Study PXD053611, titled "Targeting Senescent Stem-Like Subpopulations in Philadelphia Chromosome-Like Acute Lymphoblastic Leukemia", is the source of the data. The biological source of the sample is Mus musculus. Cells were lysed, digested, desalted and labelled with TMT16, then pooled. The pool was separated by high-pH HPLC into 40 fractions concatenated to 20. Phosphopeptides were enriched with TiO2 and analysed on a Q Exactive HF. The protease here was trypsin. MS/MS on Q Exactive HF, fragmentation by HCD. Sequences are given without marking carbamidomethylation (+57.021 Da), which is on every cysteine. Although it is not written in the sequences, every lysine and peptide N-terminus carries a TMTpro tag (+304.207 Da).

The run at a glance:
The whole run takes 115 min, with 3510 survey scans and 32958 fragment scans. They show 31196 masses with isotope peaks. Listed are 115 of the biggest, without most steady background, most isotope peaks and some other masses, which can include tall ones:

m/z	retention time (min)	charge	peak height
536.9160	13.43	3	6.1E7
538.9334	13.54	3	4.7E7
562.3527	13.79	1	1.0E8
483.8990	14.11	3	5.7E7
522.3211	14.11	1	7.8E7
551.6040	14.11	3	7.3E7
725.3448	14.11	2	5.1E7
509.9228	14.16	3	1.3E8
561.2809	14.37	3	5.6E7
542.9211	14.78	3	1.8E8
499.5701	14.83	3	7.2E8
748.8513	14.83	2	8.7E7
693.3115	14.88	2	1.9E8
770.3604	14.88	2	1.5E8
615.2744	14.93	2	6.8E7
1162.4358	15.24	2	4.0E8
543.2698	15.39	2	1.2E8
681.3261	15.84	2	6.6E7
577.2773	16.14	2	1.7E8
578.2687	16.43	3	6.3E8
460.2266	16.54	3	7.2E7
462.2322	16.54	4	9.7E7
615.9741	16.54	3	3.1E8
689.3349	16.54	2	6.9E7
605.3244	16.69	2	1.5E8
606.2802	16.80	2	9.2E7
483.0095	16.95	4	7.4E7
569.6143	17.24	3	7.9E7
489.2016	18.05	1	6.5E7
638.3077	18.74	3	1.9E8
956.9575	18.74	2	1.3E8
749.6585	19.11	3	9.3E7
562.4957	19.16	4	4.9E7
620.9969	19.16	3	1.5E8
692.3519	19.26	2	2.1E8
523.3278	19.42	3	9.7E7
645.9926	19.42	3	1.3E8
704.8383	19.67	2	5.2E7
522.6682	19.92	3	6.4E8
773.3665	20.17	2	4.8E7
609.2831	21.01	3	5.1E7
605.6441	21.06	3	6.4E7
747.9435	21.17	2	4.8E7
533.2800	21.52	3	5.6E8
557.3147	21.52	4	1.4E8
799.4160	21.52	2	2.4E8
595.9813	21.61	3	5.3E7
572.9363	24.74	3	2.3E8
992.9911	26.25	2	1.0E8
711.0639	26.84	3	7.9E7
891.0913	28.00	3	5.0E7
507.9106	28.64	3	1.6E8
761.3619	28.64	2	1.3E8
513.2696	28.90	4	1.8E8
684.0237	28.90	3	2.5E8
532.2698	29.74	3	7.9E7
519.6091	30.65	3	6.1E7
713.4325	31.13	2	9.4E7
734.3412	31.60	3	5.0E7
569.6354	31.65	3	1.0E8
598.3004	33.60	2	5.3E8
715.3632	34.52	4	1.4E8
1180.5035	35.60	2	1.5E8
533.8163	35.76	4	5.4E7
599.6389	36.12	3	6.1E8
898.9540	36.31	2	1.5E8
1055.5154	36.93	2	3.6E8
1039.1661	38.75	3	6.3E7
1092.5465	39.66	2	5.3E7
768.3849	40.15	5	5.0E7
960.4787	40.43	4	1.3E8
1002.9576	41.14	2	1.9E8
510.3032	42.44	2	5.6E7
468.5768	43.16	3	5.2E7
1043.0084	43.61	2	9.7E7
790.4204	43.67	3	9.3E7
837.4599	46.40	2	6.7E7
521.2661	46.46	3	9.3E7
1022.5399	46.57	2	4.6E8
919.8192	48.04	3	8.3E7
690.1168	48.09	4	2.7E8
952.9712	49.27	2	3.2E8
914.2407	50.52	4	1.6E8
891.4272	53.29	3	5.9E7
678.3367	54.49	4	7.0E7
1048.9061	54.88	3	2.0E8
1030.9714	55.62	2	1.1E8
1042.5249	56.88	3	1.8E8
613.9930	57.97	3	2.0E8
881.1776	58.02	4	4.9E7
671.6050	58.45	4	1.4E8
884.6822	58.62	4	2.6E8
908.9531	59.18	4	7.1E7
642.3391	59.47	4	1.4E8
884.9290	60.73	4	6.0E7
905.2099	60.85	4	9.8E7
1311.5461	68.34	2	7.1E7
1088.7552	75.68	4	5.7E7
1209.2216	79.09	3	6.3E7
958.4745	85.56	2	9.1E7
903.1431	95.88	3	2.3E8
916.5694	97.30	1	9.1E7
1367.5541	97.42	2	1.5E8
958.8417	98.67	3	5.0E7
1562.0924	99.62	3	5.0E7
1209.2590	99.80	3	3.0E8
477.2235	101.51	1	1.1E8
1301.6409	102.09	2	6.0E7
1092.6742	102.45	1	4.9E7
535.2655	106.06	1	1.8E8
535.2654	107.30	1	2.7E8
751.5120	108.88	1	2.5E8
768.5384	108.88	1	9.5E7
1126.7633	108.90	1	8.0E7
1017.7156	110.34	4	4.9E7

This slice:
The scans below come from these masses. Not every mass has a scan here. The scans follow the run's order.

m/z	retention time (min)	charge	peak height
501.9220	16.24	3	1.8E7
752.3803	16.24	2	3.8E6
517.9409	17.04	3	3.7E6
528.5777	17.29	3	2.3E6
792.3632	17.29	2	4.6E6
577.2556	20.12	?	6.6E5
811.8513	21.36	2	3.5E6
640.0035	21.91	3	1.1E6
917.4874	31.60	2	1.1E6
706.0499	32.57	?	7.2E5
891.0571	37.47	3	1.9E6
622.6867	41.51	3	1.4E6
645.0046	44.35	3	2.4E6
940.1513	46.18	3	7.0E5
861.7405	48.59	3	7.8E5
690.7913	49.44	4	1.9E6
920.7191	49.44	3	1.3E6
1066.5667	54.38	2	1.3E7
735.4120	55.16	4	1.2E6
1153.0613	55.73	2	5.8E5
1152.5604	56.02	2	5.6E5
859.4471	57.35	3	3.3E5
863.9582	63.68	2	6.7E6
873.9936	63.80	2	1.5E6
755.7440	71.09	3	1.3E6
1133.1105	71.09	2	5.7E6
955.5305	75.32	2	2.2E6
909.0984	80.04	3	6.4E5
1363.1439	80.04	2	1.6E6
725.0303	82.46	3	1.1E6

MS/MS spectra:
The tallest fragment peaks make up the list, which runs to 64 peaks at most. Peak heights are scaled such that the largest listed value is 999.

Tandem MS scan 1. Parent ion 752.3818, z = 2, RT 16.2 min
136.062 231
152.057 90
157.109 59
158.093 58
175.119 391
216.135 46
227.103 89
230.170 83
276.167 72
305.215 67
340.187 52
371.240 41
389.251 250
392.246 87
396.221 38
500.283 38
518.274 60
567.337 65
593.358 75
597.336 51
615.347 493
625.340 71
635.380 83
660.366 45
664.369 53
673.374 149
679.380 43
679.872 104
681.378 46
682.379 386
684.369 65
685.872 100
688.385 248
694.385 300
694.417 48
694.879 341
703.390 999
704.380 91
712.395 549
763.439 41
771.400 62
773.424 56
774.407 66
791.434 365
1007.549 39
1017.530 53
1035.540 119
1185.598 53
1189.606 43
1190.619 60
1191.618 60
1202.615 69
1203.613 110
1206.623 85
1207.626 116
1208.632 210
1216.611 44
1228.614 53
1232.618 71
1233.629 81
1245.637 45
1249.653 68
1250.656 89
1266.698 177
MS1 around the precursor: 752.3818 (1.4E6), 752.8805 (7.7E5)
Peptide candidates: {"SSRSS[Phospho]PELTR": "high"}
Assignments: 157.109 is y1-H2O, 158.093 is y1-NH3, 175.119 is y1, 276.167 is y2, 305.215 is intact tag, 340.187 is internal PEL, 371.240 is y3-H2O, 389.251 is y3, 392.246 is b1, 396.221 is b5-H3PO4++, 500.283 is y4-H2O, 597.336 is y5-H2O, 615.347 is y5, 635.380 is b3, 684.369 is y6-H3PO4, 703.390 is precursor-H3PO4++, 771.400 is y7-H3PO4, 791.434 is b5-H3PO4, 1017.530 is b7-H3PO4

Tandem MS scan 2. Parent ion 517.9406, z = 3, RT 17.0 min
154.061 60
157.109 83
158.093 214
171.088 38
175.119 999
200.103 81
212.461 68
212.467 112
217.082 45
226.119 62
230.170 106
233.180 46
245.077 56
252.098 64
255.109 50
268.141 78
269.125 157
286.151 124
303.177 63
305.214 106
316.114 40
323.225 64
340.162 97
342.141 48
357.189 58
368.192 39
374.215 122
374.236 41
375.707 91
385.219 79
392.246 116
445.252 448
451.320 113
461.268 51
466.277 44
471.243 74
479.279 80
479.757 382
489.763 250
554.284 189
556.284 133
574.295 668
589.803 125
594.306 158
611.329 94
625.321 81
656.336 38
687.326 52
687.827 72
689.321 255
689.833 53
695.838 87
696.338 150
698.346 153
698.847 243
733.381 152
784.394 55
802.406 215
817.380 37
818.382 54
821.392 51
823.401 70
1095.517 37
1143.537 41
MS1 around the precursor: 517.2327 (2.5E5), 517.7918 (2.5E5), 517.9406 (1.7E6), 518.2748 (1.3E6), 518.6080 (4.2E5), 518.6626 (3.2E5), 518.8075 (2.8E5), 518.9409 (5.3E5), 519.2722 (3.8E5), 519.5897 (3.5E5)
Peptide candidates: {"SSDRLDEAAQR": "high"}
Assignments: 157.109 is y1-H2O, 158.093 is y1-NH3, 175.119 is y1, 200.103 is internal AQ, 217.082 is internal DE-CO, 245.077 is internal DE, 286.151 is y2-NH3, 303.177 is y2, 305.214 is intact tag, 316.114 is internal DEA, 357.189 is y3-NH3, 374.215 is y3, 375.707 is b4++, 385.219 is internal DRL, 392.246 is b1, 445.252 is y4, 461.268 is b2-H2O, 471.243 is y8-NH3++, 479.279 is b2, 479.757 is y8++, 489.763 is b6++, 554.284 is b7++, 556.284 is y5-H2O, 574.295 is y5, 589.803 is b8++, 594.306 is b3, 625.321 is b9++, 689.321 is y6, 733.381 is b4-NH3, 784.394 is y7-H2O, 802.406 is y7, 1143.537 is y10-NH3

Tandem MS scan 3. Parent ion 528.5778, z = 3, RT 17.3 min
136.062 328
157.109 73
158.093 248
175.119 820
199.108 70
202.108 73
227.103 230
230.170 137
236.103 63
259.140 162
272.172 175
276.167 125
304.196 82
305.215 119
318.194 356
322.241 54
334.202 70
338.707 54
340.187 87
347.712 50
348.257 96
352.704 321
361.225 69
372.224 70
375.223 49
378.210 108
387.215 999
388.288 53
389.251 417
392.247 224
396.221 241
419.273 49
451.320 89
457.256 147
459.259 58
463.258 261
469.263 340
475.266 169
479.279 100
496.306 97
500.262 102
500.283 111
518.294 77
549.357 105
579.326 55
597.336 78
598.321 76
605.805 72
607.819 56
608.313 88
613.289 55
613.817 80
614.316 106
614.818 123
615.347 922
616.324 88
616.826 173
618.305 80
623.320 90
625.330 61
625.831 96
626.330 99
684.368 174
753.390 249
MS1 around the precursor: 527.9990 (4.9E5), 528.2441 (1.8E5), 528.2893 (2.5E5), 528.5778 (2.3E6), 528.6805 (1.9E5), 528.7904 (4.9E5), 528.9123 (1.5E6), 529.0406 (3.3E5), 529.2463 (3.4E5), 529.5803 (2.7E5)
Against scan 1, this peptide measures about 79.96 Da heavier. Shared peaks include scan 1's b1, y1, y2, y3 and y5.
Peptide candidates: {"SSRS[Phospho]S[Phospho]PELTR": "high"}
Assignments: 157.109 is y1-H2O, 158.093 is y1-NH3, 175.119 is y1, 199.108 is internal PE-CO, 227.103 is internal PE, 259.140 is y2-NH3, 276.167 is y2, 305.215 is intact tag, 318.194 is b3++, 340.187 is internal PEL, 352.704 is b4-H3PO4++, 372.224 is y3-NH3, 389.251 is y3, 392.247 is b1, 479.279 is b2, 500.283 is y4-H2O, 518.294 is y4, 597.336 is y5-H2O, 598.321 is y5-NH3, 615.347 is y5, 684.368 is y6-H3PO4

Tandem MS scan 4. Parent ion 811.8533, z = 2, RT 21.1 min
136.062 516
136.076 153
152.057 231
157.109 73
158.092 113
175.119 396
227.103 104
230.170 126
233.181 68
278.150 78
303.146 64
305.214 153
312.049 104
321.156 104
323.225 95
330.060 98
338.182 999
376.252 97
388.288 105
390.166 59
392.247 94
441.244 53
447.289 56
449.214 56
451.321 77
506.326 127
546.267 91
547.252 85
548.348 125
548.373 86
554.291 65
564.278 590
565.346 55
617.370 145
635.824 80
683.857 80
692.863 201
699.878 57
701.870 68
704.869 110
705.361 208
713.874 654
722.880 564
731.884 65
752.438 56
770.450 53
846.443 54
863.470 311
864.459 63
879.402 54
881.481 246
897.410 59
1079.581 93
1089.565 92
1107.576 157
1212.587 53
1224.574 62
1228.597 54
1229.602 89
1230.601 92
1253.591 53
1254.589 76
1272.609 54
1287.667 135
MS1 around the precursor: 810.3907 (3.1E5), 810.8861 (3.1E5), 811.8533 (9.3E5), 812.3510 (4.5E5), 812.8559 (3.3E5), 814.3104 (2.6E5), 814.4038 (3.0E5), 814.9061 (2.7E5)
Peptide candidates: {"SRSY[Phospho]T[Phospho]PEYR": "low", "SRS[Phospho]YT[Phospho]PEYR": "very low", "SRS[Phospho]Y[Phospho]TPEYR": "very low"}
The site of the modification is ambiguous.
Assignments (top candidate): 136.076 is immonium Y, 157.109 is y1-H2O, 158.092 is y1-NH3, 175.119 is y1, 305.214 is intact tag, 321.156 is y2-NH3, 338.182 is y2, 390.166 is internal PEY, 392.247 is b1, 449.214 is y3-H2O, 546.267 is y4-H2O, 547.252 is y4-NH3, 548.348 is b2, 564.278 is y4, 617.370 is b3-H2O

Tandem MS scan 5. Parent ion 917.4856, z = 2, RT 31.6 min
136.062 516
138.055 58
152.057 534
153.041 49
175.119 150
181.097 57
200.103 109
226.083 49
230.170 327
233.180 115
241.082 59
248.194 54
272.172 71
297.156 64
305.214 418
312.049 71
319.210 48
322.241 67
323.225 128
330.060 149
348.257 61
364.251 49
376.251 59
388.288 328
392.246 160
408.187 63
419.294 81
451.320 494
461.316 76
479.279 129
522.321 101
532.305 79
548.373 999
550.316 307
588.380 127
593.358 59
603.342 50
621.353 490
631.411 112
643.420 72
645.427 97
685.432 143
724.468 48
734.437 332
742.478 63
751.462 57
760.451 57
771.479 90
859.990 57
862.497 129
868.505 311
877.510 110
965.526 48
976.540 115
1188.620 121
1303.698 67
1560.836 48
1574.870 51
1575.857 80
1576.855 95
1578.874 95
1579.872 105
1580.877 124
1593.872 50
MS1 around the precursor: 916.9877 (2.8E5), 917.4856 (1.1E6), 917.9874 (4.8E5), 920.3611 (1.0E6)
Peptide candidates: {"SSAAIQNET[Phospho]PK": "high"}
Assignments: 305.214 is intact tag, 364.251 is a1, 392.246 is b1, 451.320 is y1, 479.279 is b2, 522.321 is a3, 532.305 is b3-H2O, 548.373 is y2, 550.316 is b3, 593.358 is a4, 603.342 is b4-H2O, 621.353 is b4, 631.411 is y3-H3PO4, 734.437 is b5, 760.451 is y4-H3PO4, 862.497 is b6, 976.540 is b7, 1188.620 is b9-H3PO4

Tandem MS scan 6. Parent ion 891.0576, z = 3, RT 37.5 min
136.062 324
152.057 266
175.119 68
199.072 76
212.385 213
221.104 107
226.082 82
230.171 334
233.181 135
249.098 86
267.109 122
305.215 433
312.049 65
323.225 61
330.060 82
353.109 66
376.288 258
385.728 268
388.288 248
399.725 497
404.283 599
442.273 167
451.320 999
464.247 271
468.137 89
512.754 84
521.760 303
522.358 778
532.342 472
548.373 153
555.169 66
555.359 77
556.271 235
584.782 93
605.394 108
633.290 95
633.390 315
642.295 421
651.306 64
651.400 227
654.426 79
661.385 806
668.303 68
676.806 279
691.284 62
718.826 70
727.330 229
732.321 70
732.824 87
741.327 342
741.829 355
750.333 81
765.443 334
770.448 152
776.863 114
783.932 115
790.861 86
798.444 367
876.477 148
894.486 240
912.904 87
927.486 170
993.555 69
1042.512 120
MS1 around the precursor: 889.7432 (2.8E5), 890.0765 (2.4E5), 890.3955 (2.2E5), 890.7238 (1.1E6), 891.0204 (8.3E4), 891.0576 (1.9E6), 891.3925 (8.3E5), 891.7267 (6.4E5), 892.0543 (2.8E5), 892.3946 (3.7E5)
Peptide candidates: {"HLDQIM[Oxidation]MCS[Phospho]MY[Phospho]GICK": "low", "HLDQIMM[Oxidation]CS[Phospho]MY[Phospho]GICK": "very low", "HLDQIMMCS[Phospho]M[Oxidation]Y[Phospho]GICK": "very low"}
The site of the modification is ambiguous.
Assignments (top candidate): 305.215 is intact tag, 399.725 is b4++, 442.273 is b1, 451.320 is y1, 555.359 is b2, 770.448 is a4, 798.444 is b4

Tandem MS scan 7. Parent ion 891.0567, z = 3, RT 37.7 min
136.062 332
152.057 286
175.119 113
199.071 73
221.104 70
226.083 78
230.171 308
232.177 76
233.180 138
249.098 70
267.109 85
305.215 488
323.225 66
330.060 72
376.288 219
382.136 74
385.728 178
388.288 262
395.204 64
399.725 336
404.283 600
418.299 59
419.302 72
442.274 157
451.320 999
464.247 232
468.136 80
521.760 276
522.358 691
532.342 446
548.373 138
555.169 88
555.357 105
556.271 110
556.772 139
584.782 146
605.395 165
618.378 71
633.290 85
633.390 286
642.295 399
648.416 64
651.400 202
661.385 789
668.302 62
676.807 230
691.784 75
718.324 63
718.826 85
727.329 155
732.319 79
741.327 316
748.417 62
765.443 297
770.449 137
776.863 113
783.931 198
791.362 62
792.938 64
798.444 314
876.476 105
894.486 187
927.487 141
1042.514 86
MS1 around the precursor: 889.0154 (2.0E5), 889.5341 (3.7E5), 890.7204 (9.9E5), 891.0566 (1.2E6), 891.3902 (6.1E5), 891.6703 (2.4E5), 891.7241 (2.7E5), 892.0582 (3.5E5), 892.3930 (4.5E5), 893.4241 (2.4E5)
Peptide candidates: {"HLDQIM[Oxidation]MCS[Phospho]MY[Phospho]GICK": "low", "HLDQIMM[Oxidation]CS[Phospho]MY[Phospho]GICK": "very low", "HLDQIMMCS[Phospho]M[Oxidation]Y[Phospho]GICK": "very low"}
The site of the modification is ambiguous.
Assignments (top candidate): 305.215 is intact tag, 399.725 is b4++, 442.274 is b1, 451.320 is y1, 555.357 is b2, 770.449 is a4, 798.444 is b4

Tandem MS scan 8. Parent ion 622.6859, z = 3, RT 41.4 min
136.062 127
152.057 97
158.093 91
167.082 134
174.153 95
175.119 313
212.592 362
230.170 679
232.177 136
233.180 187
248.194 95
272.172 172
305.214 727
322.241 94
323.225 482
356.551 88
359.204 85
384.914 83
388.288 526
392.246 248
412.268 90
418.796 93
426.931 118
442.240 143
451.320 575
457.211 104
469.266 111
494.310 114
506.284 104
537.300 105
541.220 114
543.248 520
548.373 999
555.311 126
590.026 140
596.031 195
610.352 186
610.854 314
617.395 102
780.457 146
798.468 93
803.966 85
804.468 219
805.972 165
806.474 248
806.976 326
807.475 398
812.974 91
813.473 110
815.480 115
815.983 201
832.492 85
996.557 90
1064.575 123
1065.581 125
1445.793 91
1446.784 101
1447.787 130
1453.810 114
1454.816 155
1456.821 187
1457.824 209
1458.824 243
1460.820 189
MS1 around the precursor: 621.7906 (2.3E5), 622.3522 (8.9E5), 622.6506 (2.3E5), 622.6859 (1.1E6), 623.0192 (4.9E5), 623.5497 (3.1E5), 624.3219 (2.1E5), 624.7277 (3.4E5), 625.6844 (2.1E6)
Peptide candidates: {"SYKYS[Phospho]PK picked at isotope +1": "fairly high"}
Assignments: 305.214 is intact tag, 392.246 is b1, 451.320 is y1, 494.310 is b3++, 537.300 is b2-H2O, 548.373 is y2, 555.311 is b2, 610.352 is b5-H3PO4++, 610.854 is b5-H3PO4++ M+1, 617.395 is y3-H3PO4, 780.457 is y4-H3PO4

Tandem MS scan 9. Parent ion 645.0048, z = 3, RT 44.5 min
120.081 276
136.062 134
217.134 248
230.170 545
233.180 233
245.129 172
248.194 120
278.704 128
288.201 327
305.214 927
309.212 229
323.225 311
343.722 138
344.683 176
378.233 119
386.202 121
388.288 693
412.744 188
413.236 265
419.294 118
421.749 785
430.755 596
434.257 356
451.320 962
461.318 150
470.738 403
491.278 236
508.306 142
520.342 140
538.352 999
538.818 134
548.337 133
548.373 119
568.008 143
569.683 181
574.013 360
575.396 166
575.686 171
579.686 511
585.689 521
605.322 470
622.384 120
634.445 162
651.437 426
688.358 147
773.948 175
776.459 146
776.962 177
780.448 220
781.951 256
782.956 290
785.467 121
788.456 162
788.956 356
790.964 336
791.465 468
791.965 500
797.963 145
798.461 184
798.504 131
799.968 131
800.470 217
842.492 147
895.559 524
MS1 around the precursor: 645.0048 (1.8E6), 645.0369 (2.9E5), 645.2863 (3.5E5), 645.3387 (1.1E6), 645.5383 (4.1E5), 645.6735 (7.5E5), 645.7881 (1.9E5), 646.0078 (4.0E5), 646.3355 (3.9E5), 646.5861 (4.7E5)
Peptide candidates: {"RRS[Phospho]SS[Phospho]PFLSK": "fairly high", "RRSS[Phospho]S[Phospho]PFLSK": "very low", "RRS[Phospho]S[Phospho]SPFLSK": "very low"}
The site of the modification is ambiguous.
Assignments (top candidate): 120.081 is immonium F, 305.214 is intact tag, 309.212 is b2++, 343.722 is b3-H3PO4++, 451.320 is y1, 461.318 is b1, 470.738 is b5-H3PO4++, 520.342 is y2-H2O, 538.352 is y2, 651.437 is y3, 798.504 is y4, 895.559 is y5

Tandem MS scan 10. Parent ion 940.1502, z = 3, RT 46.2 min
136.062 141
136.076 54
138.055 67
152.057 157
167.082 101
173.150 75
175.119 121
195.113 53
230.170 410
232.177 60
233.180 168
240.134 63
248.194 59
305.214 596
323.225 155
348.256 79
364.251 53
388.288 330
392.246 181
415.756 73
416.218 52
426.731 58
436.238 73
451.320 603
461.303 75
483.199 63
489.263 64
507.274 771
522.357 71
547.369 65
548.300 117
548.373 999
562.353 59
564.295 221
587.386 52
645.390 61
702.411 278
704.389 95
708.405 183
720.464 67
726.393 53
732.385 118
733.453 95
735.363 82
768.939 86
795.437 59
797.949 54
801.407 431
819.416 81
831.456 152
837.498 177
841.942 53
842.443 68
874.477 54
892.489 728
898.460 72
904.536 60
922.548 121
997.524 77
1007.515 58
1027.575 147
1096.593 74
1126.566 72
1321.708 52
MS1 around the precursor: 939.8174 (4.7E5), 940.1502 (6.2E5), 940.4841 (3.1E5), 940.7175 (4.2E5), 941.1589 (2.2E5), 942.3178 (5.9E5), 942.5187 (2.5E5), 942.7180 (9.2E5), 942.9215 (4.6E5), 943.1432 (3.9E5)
Peptide candidates: {"SDGPAS[Phospho]PVEGPKDPSCPK picked at isotope +1": "high"}
Assignments: 305.214 is intact tag, 364.251 is a1, 392.246 is b1, 451.320 is y1, 489.263 is b2-H2O, 507.274 is b2, 548.373 is y2, 564.295 is b3, 587.386 is internal GPK, 645.390 is internal PKD, 702.411 is internal GPKD, 704.389 is a5, 708.405 is y3, 732.385 is b5, 768.939 is y8++, 795.437 is y4, 801.407 is b6-H3PO4, 874.477 is y5-H2O, 892.489 is y5, 898.460 is b7-H3PO4, 997.524 is b8-H3PO4, 1007.515 is y6, 1126.566 is b9-H3PO4

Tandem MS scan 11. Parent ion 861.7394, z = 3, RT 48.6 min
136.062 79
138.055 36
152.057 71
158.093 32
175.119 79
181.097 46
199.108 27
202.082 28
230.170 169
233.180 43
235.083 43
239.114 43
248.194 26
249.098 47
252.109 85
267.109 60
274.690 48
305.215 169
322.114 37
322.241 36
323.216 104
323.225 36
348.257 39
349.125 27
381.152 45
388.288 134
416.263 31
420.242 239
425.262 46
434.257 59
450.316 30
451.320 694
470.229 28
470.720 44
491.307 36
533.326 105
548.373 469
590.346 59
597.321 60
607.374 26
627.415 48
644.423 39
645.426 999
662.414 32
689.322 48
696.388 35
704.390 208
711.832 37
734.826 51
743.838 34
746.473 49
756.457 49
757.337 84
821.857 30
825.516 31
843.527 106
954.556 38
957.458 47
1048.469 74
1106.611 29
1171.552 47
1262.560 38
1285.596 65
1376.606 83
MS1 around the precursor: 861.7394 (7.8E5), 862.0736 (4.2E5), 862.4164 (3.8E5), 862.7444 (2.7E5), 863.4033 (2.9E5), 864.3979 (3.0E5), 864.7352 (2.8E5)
Peptide candidates: {"DLGNCS[Phospho]DVDNHEPTPPK": "high"}
Assignments: 181.097 is internal PT-H2O, 199.108 is internal PT, 239.114 is internal HE-CO, 249.098 is internal HE-H2O, 252.109 is internal NH, 267.109 is internal HE, 274.690 is y2++, 305.215 is intact tag, 323.216 is y3++, 381.152 is internal NHE, 420.242 is b1, 451.320 is y1, 533.326 is b2, 548.373 is y2, 590.346 is b3, 627.415 is y3-H2O, 645.426 is y3, 704.390 is b4, 746.473 is y4, 757.337 is b11-H3PO4++, 821.857 is b12-H3PO4++, 825.516 is y5-H2O, 843.527 is y5, 954.556 is y6-H2O, 1048.469 is b7-H3PO4, 1262.560 is b9-H3PO4, 1376.606 is b10-H3PO4

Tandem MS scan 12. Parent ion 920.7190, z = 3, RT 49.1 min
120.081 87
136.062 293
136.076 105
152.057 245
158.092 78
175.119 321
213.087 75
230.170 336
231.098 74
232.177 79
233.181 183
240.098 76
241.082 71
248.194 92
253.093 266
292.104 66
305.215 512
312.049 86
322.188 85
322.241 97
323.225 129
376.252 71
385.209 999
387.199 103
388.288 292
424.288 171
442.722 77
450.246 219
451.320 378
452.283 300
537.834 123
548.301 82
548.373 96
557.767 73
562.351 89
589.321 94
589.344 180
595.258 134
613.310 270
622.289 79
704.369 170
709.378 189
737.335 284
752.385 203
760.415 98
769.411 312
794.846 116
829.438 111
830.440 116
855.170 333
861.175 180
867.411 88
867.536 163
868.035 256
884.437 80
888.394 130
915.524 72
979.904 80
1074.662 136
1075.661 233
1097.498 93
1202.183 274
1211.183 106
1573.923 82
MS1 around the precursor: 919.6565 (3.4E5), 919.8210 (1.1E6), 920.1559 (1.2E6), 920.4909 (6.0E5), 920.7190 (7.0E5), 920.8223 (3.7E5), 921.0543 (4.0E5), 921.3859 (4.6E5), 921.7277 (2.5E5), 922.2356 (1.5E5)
Peptide candidates: {"FHDS[Phospho]EGDDTEETEDYRQFR": "high"}
Assignments: 120.081 is immonium F, 136.076 is immonium Y, 158.092 is y1-NH3, 175.119 is y1, 213.087 is internal TE-H2O, 231.098 is internal TE, 253.093 is internal HD, 305.215 is intact tag, 322.188 is y2, 385.209 is y5++, 387.199 is b4-H3PO4++, 424.288 is a1, 442.722 is y6++, 450.246 is y3, 452.283 is b1, 557.767 is y8++, 589.321 is y4-NH3, 589.344 is b2, 595.258 is b8-H3PO4++, 622.289 is y9++, 704.369 is b3, 737.335 is y11++, 752.385 is y5-NH3, 769.411 is y5, 794.846 is y12++, 867.411 is y6-NH3, 884.437 is y6, 979.904 is y16-H3PO4++, 1097.498 is y8-NH3

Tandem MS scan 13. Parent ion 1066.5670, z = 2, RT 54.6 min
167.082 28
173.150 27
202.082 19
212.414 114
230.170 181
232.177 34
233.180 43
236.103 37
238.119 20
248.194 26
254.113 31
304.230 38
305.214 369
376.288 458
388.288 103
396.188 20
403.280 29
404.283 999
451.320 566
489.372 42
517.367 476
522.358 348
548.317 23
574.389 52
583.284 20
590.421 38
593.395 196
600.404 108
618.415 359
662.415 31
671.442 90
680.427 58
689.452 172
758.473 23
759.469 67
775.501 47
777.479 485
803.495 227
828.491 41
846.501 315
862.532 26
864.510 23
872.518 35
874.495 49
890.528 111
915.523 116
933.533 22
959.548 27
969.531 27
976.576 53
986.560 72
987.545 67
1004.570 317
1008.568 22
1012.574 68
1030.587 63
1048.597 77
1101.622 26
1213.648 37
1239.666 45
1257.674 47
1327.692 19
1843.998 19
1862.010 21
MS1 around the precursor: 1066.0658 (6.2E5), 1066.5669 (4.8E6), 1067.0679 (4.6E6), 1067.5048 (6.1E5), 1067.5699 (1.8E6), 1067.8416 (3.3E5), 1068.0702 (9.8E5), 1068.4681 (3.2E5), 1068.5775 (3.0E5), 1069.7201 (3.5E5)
Peptide candidates: {"VLTANSNPSS[Phospho]PSAAK": "low", "VLTANSNPS[Phospho]SPSAAK": "low"}
The site of the modification is ambiguous.
Assignments (top candidate): 202.082 is internal NS, 305.214 is intact tag, 376.288 is a1, 404.283 is b1, 451.320 is y1, 489.372 is a2, 517.367 is b2, 522.358 is y2, 590.421 is a3, 593.395 is y3, 600.404 is b3-H2O, 618.415 is b3, 662.415 is y4-H2O, 671.442 is b4-H2O, 680.427 is y4, 689.452 is b4, 759.469 is y5-H2O, 775.501 is a5, 777.479 is y5, 803.495 is b5, 846.501 is y6-H3PO4, 862.532 is a6, 872.518 is b6-H2O, 890.528 is b6, 933.533 is y7-H3PO4, 976.576 is a7, 986.560 is b7-H2O, 987.545 is b7-NH3, 1004.570 is b7, 1030.587 is y8-H3PO4, 1101.622 is b8, 1257.674 is b10-H3PO4

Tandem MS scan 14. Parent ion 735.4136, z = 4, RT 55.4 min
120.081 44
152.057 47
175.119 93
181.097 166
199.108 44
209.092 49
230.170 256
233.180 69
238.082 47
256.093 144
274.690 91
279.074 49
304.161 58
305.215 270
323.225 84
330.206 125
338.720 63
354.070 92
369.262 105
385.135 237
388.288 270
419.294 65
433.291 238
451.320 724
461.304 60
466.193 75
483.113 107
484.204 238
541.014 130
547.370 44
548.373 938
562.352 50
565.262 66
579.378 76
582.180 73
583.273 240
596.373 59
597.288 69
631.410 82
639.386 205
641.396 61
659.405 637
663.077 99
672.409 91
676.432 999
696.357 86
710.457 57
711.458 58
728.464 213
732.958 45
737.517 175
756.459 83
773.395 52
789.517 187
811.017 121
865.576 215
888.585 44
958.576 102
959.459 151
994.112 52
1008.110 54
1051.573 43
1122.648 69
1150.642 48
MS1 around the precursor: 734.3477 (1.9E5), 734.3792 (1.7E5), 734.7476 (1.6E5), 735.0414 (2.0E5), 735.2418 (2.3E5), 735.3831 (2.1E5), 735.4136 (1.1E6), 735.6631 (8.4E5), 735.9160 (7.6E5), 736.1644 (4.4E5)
Peptide candidates: {"KQPPKEPS[Phospho]EVPT[Phospho]PK": "high"}
Assignments: 274.690 is y2++, 305.215 is intact tag, 369.262 is b1++, 433.291 is b2++, 451.320 is y1, 541.014 is b6+++, 548.373 is y2, 631.410 is y3-H3PO4, 641.396 is internal PKE-H2O, 659.405 is internal PKE, 728.464 is y4-H3PO4, 737.517 is b1, 756.459 is internal PPKE, 811.017 is b6++, 865.576 is b2, 958.576 is b9-H3PO4++, 1008.110 is b10-H3PO4++

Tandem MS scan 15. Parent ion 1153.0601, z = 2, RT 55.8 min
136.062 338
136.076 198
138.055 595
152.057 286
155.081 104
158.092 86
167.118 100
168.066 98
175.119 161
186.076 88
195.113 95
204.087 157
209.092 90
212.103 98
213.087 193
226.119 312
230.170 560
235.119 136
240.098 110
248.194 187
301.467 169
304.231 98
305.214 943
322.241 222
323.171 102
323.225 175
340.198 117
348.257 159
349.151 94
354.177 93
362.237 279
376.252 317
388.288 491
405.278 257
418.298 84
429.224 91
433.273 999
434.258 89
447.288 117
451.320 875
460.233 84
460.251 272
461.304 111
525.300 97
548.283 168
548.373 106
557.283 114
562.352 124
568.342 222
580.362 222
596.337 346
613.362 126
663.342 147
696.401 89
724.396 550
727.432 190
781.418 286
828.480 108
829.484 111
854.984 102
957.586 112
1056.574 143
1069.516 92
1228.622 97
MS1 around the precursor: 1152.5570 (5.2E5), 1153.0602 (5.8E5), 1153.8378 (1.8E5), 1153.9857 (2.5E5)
Peptide candidates: {"QYQGPT[Phospho]GDSSATFEK picked at isotope +1": "low", "QYQGPTGDS[Phospho]SATFEK picked at isotope +1": "very low", "QYQGPTGDSS[Phospho]ATFEK picked at isotope +1": "very low"}
The site of the modification is ambiguous.
Assignments (top candidate): 136.076 is immonium Y, 305.214 is intact tag, 349.151 is internal YQG, 405.278 is a1, 433.273 is b1, 451.320 is y1, 562.352 is y2-H2O, 568.342 is a2, 580.362 is y2, 596.337 is b2, 696.401 is a3, 724.396 is b3, 727.432 is y3, 781.418 is b4, 828.480 is y4, 829.484 is y4 M+1

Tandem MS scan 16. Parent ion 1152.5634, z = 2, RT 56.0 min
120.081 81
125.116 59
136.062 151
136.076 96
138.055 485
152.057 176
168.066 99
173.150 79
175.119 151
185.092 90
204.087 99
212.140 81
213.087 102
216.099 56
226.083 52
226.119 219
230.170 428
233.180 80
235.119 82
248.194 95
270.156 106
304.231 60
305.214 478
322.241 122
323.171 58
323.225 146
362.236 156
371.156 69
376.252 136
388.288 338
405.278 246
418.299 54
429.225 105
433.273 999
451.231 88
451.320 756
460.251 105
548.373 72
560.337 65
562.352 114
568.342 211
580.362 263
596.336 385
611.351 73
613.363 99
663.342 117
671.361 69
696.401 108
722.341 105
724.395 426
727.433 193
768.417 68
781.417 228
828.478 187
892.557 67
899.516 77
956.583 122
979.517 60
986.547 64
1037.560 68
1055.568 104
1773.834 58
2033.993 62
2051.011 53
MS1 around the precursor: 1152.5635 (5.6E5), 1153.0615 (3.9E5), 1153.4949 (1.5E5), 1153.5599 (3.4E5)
Peptide candidates: {"QYQGPTGDS[Phospho]SATFEK": "fairly high"}
Assignments: 120.081 is immonium F, 136.076 is immonium Y, 305.214 is intact tag, 371.156 is internal PTGD, 405.278 is a1, 433.273 is b1, 451.320 is y1, 562.352 is y2-H2O, 568.342 is a2, 580.362 is y2, 596.336 is b2, 696.401 is a3, 724.395 is b3, 727.433 is y3, 781.417 is b4, 828.478 is y4, 899.516 is y5, 979.517 is b6, 986.547 is y6, 1055.568 is y7-H3PO4

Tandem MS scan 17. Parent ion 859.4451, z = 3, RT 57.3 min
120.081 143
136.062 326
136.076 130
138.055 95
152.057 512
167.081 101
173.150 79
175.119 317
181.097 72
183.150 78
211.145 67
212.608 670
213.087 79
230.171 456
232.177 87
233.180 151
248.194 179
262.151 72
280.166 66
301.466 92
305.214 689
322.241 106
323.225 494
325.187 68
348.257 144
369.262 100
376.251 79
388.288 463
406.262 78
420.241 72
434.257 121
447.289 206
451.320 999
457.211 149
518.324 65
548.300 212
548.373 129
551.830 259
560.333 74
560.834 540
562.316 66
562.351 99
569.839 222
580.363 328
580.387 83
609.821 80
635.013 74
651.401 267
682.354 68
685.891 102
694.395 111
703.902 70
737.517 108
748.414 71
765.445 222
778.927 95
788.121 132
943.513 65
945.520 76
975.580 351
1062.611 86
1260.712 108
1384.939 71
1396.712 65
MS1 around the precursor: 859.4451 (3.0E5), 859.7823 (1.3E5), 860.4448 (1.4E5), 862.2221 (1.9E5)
Peptide candidates: {"KSS[Phospho]TGS[Phospho]PTSPINAEK": "medium", "KS[Phospho]STGS[Phospho]PTSPINAEK": "very low", "KSS[Phospho]T[Phospho]GSPTSPINAEK": "very low"}
The site of the modification is ambiguous.
Assignments (top candidate): 305.214 is intact tag, 325.187 is internal PIN, 369.262 is b1++, 447.289 is b3-H3PO4++, 451.320 is y1, 562.351 is y2-H2O, 580.363 is y2, 609.821 is b6-H3PO4++, 651.401 is y3, 737.517 is b1, 748.414 is y4-NH3, 765.445 is y4, 975.580 is y6, 1062.611 is y7, 1260.712 is y9

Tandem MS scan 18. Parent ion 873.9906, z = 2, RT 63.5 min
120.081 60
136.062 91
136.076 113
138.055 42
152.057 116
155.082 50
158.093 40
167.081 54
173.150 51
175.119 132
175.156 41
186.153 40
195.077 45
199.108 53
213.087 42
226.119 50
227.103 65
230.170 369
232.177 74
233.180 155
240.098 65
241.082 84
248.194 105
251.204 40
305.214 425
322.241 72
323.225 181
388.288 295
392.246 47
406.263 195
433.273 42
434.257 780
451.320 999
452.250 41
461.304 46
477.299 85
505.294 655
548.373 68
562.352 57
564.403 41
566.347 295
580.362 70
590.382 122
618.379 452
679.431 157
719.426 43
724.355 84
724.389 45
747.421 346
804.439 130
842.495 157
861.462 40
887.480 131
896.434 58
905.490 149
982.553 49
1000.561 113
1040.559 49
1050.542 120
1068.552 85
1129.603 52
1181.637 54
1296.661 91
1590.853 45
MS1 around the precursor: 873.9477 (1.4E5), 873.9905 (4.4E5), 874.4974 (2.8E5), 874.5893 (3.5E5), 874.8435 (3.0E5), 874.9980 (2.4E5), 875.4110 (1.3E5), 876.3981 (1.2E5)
Peptide candidates: {"EAIEGTYIDK": "high"}
Assignments: 136.076 is immonium Y, 305.214 is intact tag, 406.263 is a1, 434.257 is b1, 451.320 is y1, 477.299 is a2, 505.294 is b2, 566.347 is y2, 590.382 is a3, 618.379 is b3, 679.431 is y3, 719.426 is a4, 747.421 is b4, 804.439 is b5, 842.495 is y4, 887.480 is b6-H2O, 905.490 is b6, 982.553 is y6-H2O, 1000.561 is y6, 1040.559 is a7, 1050.542 is b7-H2O, 1068.552 is b7, 1129.603 is y7, 1181.637 is b8, 1296.661 is b9

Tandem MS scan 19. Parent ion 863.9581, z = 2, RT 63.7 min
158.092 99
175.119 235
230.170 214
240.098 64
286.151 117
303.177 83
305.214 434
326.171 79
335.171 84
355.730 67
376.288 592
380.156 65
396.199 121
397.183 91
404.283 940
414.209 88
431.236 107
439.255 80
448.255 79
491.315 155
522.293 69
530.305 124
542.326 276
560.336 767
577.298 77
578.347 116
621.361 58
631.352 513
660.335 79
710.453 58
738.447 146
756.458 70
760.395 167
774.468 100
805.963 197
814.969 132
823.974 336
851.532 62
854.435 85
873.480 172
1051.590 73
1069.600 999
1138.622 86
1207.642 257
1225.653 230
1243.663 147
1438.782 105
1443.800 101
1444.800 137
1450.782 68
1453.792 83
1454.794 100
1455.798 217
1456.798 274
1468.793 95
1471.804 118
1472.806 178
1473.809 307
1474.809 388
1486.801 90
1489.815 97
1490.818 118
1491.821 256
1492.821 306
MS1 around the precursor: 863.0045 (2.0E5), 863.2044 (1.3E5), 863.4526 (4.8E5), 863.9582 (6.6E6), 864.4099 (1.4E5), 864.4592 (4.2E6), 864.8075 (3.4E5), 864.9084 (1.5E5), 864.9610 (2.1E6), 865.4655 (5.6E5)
Peptide candidates: {"VSS[Phospho]PVLETVQQR": "high"}
Assignments: 158.092 is y1-NH3, 175.119 is y1, 286.151 is y2-NH3, 303.177 is y2, 305.214 is intact tag, 376.288 is a1, 404.283 is b1, 414.209 is y3-NH3, 431.236 is y3, 439.255 is internal PVLE, 491.315 is b2, 530.305 is y4, 560.336 is b3-H3PO4, 631.352 is y5, 756.458 is b5-H3PO4, 760.395 is y6, 814.969 is precursor-H3PO4++, 854.435 is b5, 873.480 is y7, 1051.590 is y9-H2O, 1069.600 is y9, 1138.622 is y10-H3PO4, 1225.653 is y11-H3PO4

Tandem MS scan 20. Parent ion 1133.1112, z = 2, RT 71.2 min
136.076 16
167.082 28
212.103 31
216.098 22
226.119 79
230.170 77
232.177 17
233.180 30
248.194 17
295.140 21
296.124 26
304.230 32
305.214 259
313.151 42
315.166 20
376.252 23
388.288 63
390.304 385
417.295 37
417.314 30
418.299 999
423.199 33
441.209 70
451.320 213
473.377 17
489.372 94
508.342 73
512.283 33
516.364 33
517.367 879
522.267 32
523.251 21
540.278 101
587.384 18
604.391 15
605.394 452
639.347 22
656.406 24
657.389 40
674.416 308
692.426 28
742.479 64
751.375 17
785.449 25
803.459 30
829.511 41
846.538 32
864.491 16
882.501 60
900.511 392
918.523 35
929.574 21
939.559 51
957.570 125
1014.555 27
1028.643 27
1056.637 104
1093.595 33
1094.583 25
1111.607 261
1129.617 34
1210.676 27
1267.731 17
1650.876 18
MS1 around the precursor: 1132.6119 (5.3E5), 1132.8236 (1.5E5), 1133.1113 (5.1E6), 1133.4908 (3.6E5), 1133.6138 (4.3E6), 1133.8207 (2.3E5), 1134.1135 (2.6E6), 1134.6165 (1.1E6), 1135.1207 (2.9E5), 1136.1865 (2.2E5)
Peptide candidates: {"IVPQSQVPNPES[Phospho]PGK": "high"}
Assignments: 212.103 is internal PN, 216.098 is internal QS, 226.119 is internal PQ, 295.140 is internal PQS-H2O, 305.214 is intact tag, 313.151 is internal PQS, 315.166 is internal SQV, 390.304 is a1, 418.299 is b1, 441.209 is internal PQSQ, 451.320 is y1, 489.372 is a2, 508.342 is y2, 517.367 is b2, 540.278 is internal PQSQV, 587.384 is y3-H2O, 605.394 is y3, 674.416 is y4-H3PO4, 742.479 is b4, 803.459 is y5-H3PO4, 829.511 is b5, 900.511 is y6-H3PO4, 929.574 is a6, 939.559 is b6-H2O, 957.570 is b6, 1014.555 is y7-H3PO4, 1028.643 is a7, 1056.637 is b7, 1111.607 is y8-H3PO4, 1210.676 is y9-H3PO4, 1267.731 is b9, 1650.876 is y13-H3PO4

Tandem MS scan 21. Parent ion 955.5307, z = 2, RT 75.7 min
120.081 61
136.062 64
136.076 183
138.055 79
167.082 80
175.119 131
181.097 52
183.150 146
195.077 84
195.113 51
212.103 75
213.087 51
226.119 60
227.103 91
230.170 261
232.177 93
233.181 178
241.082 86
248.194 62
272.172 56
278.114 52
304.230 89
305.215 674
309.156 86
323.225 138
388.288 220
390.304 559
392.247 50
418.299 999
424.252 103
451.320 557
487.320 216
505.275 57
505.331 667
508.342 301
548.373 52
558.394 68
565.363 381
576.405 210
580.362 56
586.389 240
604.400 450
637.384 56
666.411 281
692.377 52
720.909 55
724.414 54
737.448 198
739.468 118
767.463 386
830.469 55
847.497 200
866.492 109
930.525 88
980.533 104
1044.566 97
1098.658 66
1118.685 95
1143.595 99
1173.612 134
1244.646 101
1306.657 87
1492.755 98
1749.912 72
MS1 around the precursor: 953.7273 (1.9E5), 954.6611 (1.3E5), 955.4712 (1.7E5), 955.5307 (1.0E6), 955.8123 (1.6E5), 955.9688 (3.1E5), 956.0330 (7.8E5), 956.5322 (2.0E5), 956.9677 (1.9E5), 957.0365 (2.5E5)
Peptide candidates: {"ISVYYNEATGGK": "high"}
Assignments: 136.076 is immonium Y, 278.114 is internal YN, 305.215 is intact tag, 390.304 is a1, 418.299 is b1, 451.320 is y1, 487.320 is b2-H2O, 505.331 is b2, 508.342 is y2, 565.363 is y3, 576.405 is a3, 586.389 is b3-H2O, 604.400 is b3, 666.411 is y4, 737.448 is y5, 739.468 is a4, 767.463 is b4, 866.492 is y6, 930.525 is b5, 980.533 is y7, 1044.566 is b6, 1143.595 is y8, 1173.612 is b7, 1244.646 is b8, 1306.657 is y9, 1492.755 is y11

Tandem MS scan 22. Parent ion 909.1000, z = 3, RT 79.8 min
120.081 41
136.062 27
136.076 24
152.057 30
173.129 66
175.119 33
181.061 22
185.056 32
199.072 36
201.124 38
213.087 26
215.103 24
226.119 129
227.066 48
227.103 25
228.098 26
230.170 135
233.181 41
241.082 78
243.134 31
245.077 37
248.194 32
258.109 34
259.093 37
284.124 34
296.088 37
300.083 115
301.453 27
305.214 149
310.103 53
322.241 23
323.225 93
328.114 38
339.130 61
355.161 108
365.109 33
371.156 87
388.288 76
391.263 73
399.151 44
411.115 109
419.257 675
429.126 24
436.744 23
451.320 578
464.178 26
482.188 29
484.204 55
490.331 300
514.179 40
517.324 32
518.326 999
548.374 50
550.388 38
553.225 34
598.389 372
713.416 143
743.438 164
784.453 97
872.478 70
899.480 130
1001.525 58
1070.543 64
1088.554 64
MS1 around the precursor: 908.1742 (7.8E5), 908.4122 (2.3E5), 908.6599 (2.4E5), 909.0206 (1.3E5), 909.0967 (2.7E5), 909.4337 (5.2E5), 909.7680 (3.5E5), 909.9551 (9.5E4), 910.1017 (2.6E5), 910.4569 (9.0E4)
Peptide candidates: {"NVPQEESLEDS[Phospho]DVDADFK": "fairly high", "NVPQEES[Phospho]LEDSDVDADFK": "very low"}
The site of the modification is ambiguous.
Assignments (top candidate): 120.081 is immonium F, 173.129 is internal SL-CO, 201.124 is internal SL, 215.103 is internal DV, 226.119 is internal PQ, 227.066 is internal ED-H2O, 241.082 is internal EE-H2O, 243.134 is internal LE, 245.077 is internal ED, 258.109 is internal QE, 259.093 is internal EE, 305.214 is intact tag, 355.161 is internal PQE, 391.263 is a1, 419.257 is b1, 451.320 is y1, 484.204 is internal PQEE, 490.331 is a2, 518.326 is b2, 598.389 is y2, 713.416 is y3, 743.438 is b4, 784.453 is y4, 872.478 is b5, 899.480 is y5, 1001.525 is b6, 1070.543 is b7-H2O, 1088.554 is b7

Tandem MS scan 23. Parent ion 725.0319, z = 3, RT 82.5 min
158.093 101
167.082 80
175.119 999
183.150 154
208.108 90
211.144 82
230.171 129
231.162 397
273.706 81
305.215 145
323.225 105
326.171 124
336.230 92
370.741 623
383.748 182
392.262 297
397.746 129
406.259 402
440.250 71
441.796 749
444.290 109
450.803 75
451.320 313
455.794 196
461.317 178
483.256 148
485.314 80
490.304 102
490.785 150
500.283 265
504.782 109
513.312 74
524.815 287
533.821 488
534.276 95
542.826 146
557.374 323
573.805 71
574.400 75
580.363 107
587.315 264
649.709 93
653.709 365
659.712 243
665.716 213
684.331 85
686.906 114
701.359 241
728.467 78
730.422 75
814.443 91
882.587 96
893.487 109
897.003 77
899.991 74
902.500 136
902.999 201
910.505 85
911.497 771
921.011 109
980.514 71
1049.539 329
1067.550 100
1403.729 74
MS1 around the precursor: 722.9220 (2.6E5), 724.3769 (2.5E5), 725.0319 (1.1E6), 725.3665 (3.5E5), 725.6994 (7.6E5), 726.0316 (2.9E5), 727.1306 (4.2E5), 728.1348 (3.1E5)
Peptide candidates: {"RIPS[Phospho]AVSS[Phospho]PLNSPLDR": "fairly high", "RIPS[Phospho]AVS[Phospho]SPLNSPLDR": "very low"}
The site of the modification is ambiguous.
Assignments (top candidate): 158.093 is y1-NH3, 175.119 is y1, 183.150 is internal IP-CO, 211.144 is internal IP, 231.162 is b1++, 305.215 is intact tag, 326.171 is internal PLD, 336.230 is b3++, 370.741 is b4-H3PO4++, 406.259 is b5-H3PO4++, 455.794 is b6-H3PO4++, 461.317 is b1, 483.256 is y4-NH3, 500.283 is y4, 504.782 is b6++, 534.276 is y10-H3PO4++, 557.374 is b2-NH3, 574.400 is b2, 587.315 is y5, 684.331 is y6-NH3, 701.359 is y6, 814.443 is y7, 893.487 is y8-H2O, 911.497 is y8, 980.514 is y9-H3PO4, 1067.550 is y10-H3PO4

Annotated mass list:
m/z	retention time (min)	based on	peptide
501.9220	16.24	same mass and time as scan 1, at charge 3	SSRSS[Phospho]PELTR
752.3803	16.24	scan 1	SSRSS[Phospho]PELTR
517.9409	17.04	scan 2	SSDRLDEAAQR
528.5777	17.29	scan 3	SSRS[Phospho]S[Phospho]PELTR
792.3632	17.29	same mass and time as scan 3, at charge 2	SSRS[Phospho]S[Phospho]PELTR
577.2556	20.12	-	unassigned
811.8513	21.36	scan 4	SRSY[Phospho]T[Phospho]PEYR (site uncertain)
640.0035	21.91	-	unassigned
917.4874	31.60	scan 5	SSAAIQNET[Phospho]PK
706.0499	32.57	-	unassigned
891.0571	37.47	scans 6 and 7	HLDQIM[Oxidation]MCS[Phospho]MY[Phospho]GICK (site uncertain)
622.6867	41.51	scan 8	SYKYS[Phospho]PK picked at isotope +1
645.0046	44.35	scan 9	RRS[Phospho]SS[Phospho]PFLSK (site uncertain)
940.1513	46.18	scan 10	SDGPAS[Phospho]PVEGPKDPSCPK picked at isotope +1
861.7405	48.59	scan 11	DLGNCS[Phospho]DVDNHEPTPPK
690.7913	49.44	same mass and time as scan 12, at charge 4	FHDS[Phospho]EGDDTEETEDYRQFR
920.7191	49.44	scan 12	FHDS[Phospho]EGDDTEETEDYRQFR
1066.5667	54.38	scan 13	VLTANSNPSS[Phospho]PSAAK (site uncertain)
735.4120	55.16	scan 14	KQPPKEPS[Phospho]EVPT[Phospho]PK
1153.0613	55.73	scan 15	QYQGPT[Phospho]GDSSATFEK picked at isotope +1 (site uncertain)
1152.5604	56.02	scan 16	QYQGPTGDS[Phospho]SATFEK
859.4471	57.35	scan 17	KSS[Phospho]TGS[Phospho]PTSPINAEK (site uncertain)
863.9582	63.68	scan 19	VSS[Phospho]PVLETVQQR
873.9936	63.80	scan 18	EAIEGTYIDK
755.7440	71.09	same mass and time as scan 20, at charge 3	IVPQSQVPNPES[Phospho]PGK
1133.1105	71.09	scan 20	IVPQSQVPNPES[Phospho]PGK
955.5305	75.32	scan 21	ISVYYNEATGGK
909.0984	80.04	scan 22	NVPQEESLEDS[Phospho]DVDADFK (site uncertain)
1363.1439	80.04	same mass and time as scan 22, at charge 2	NVPQEESLEDS[Phospho]DVDADFK (site uncertain)
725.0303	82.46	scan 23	RIPS[Phospho]AVSS[Phospho]PLNSPLDR (site uncertain)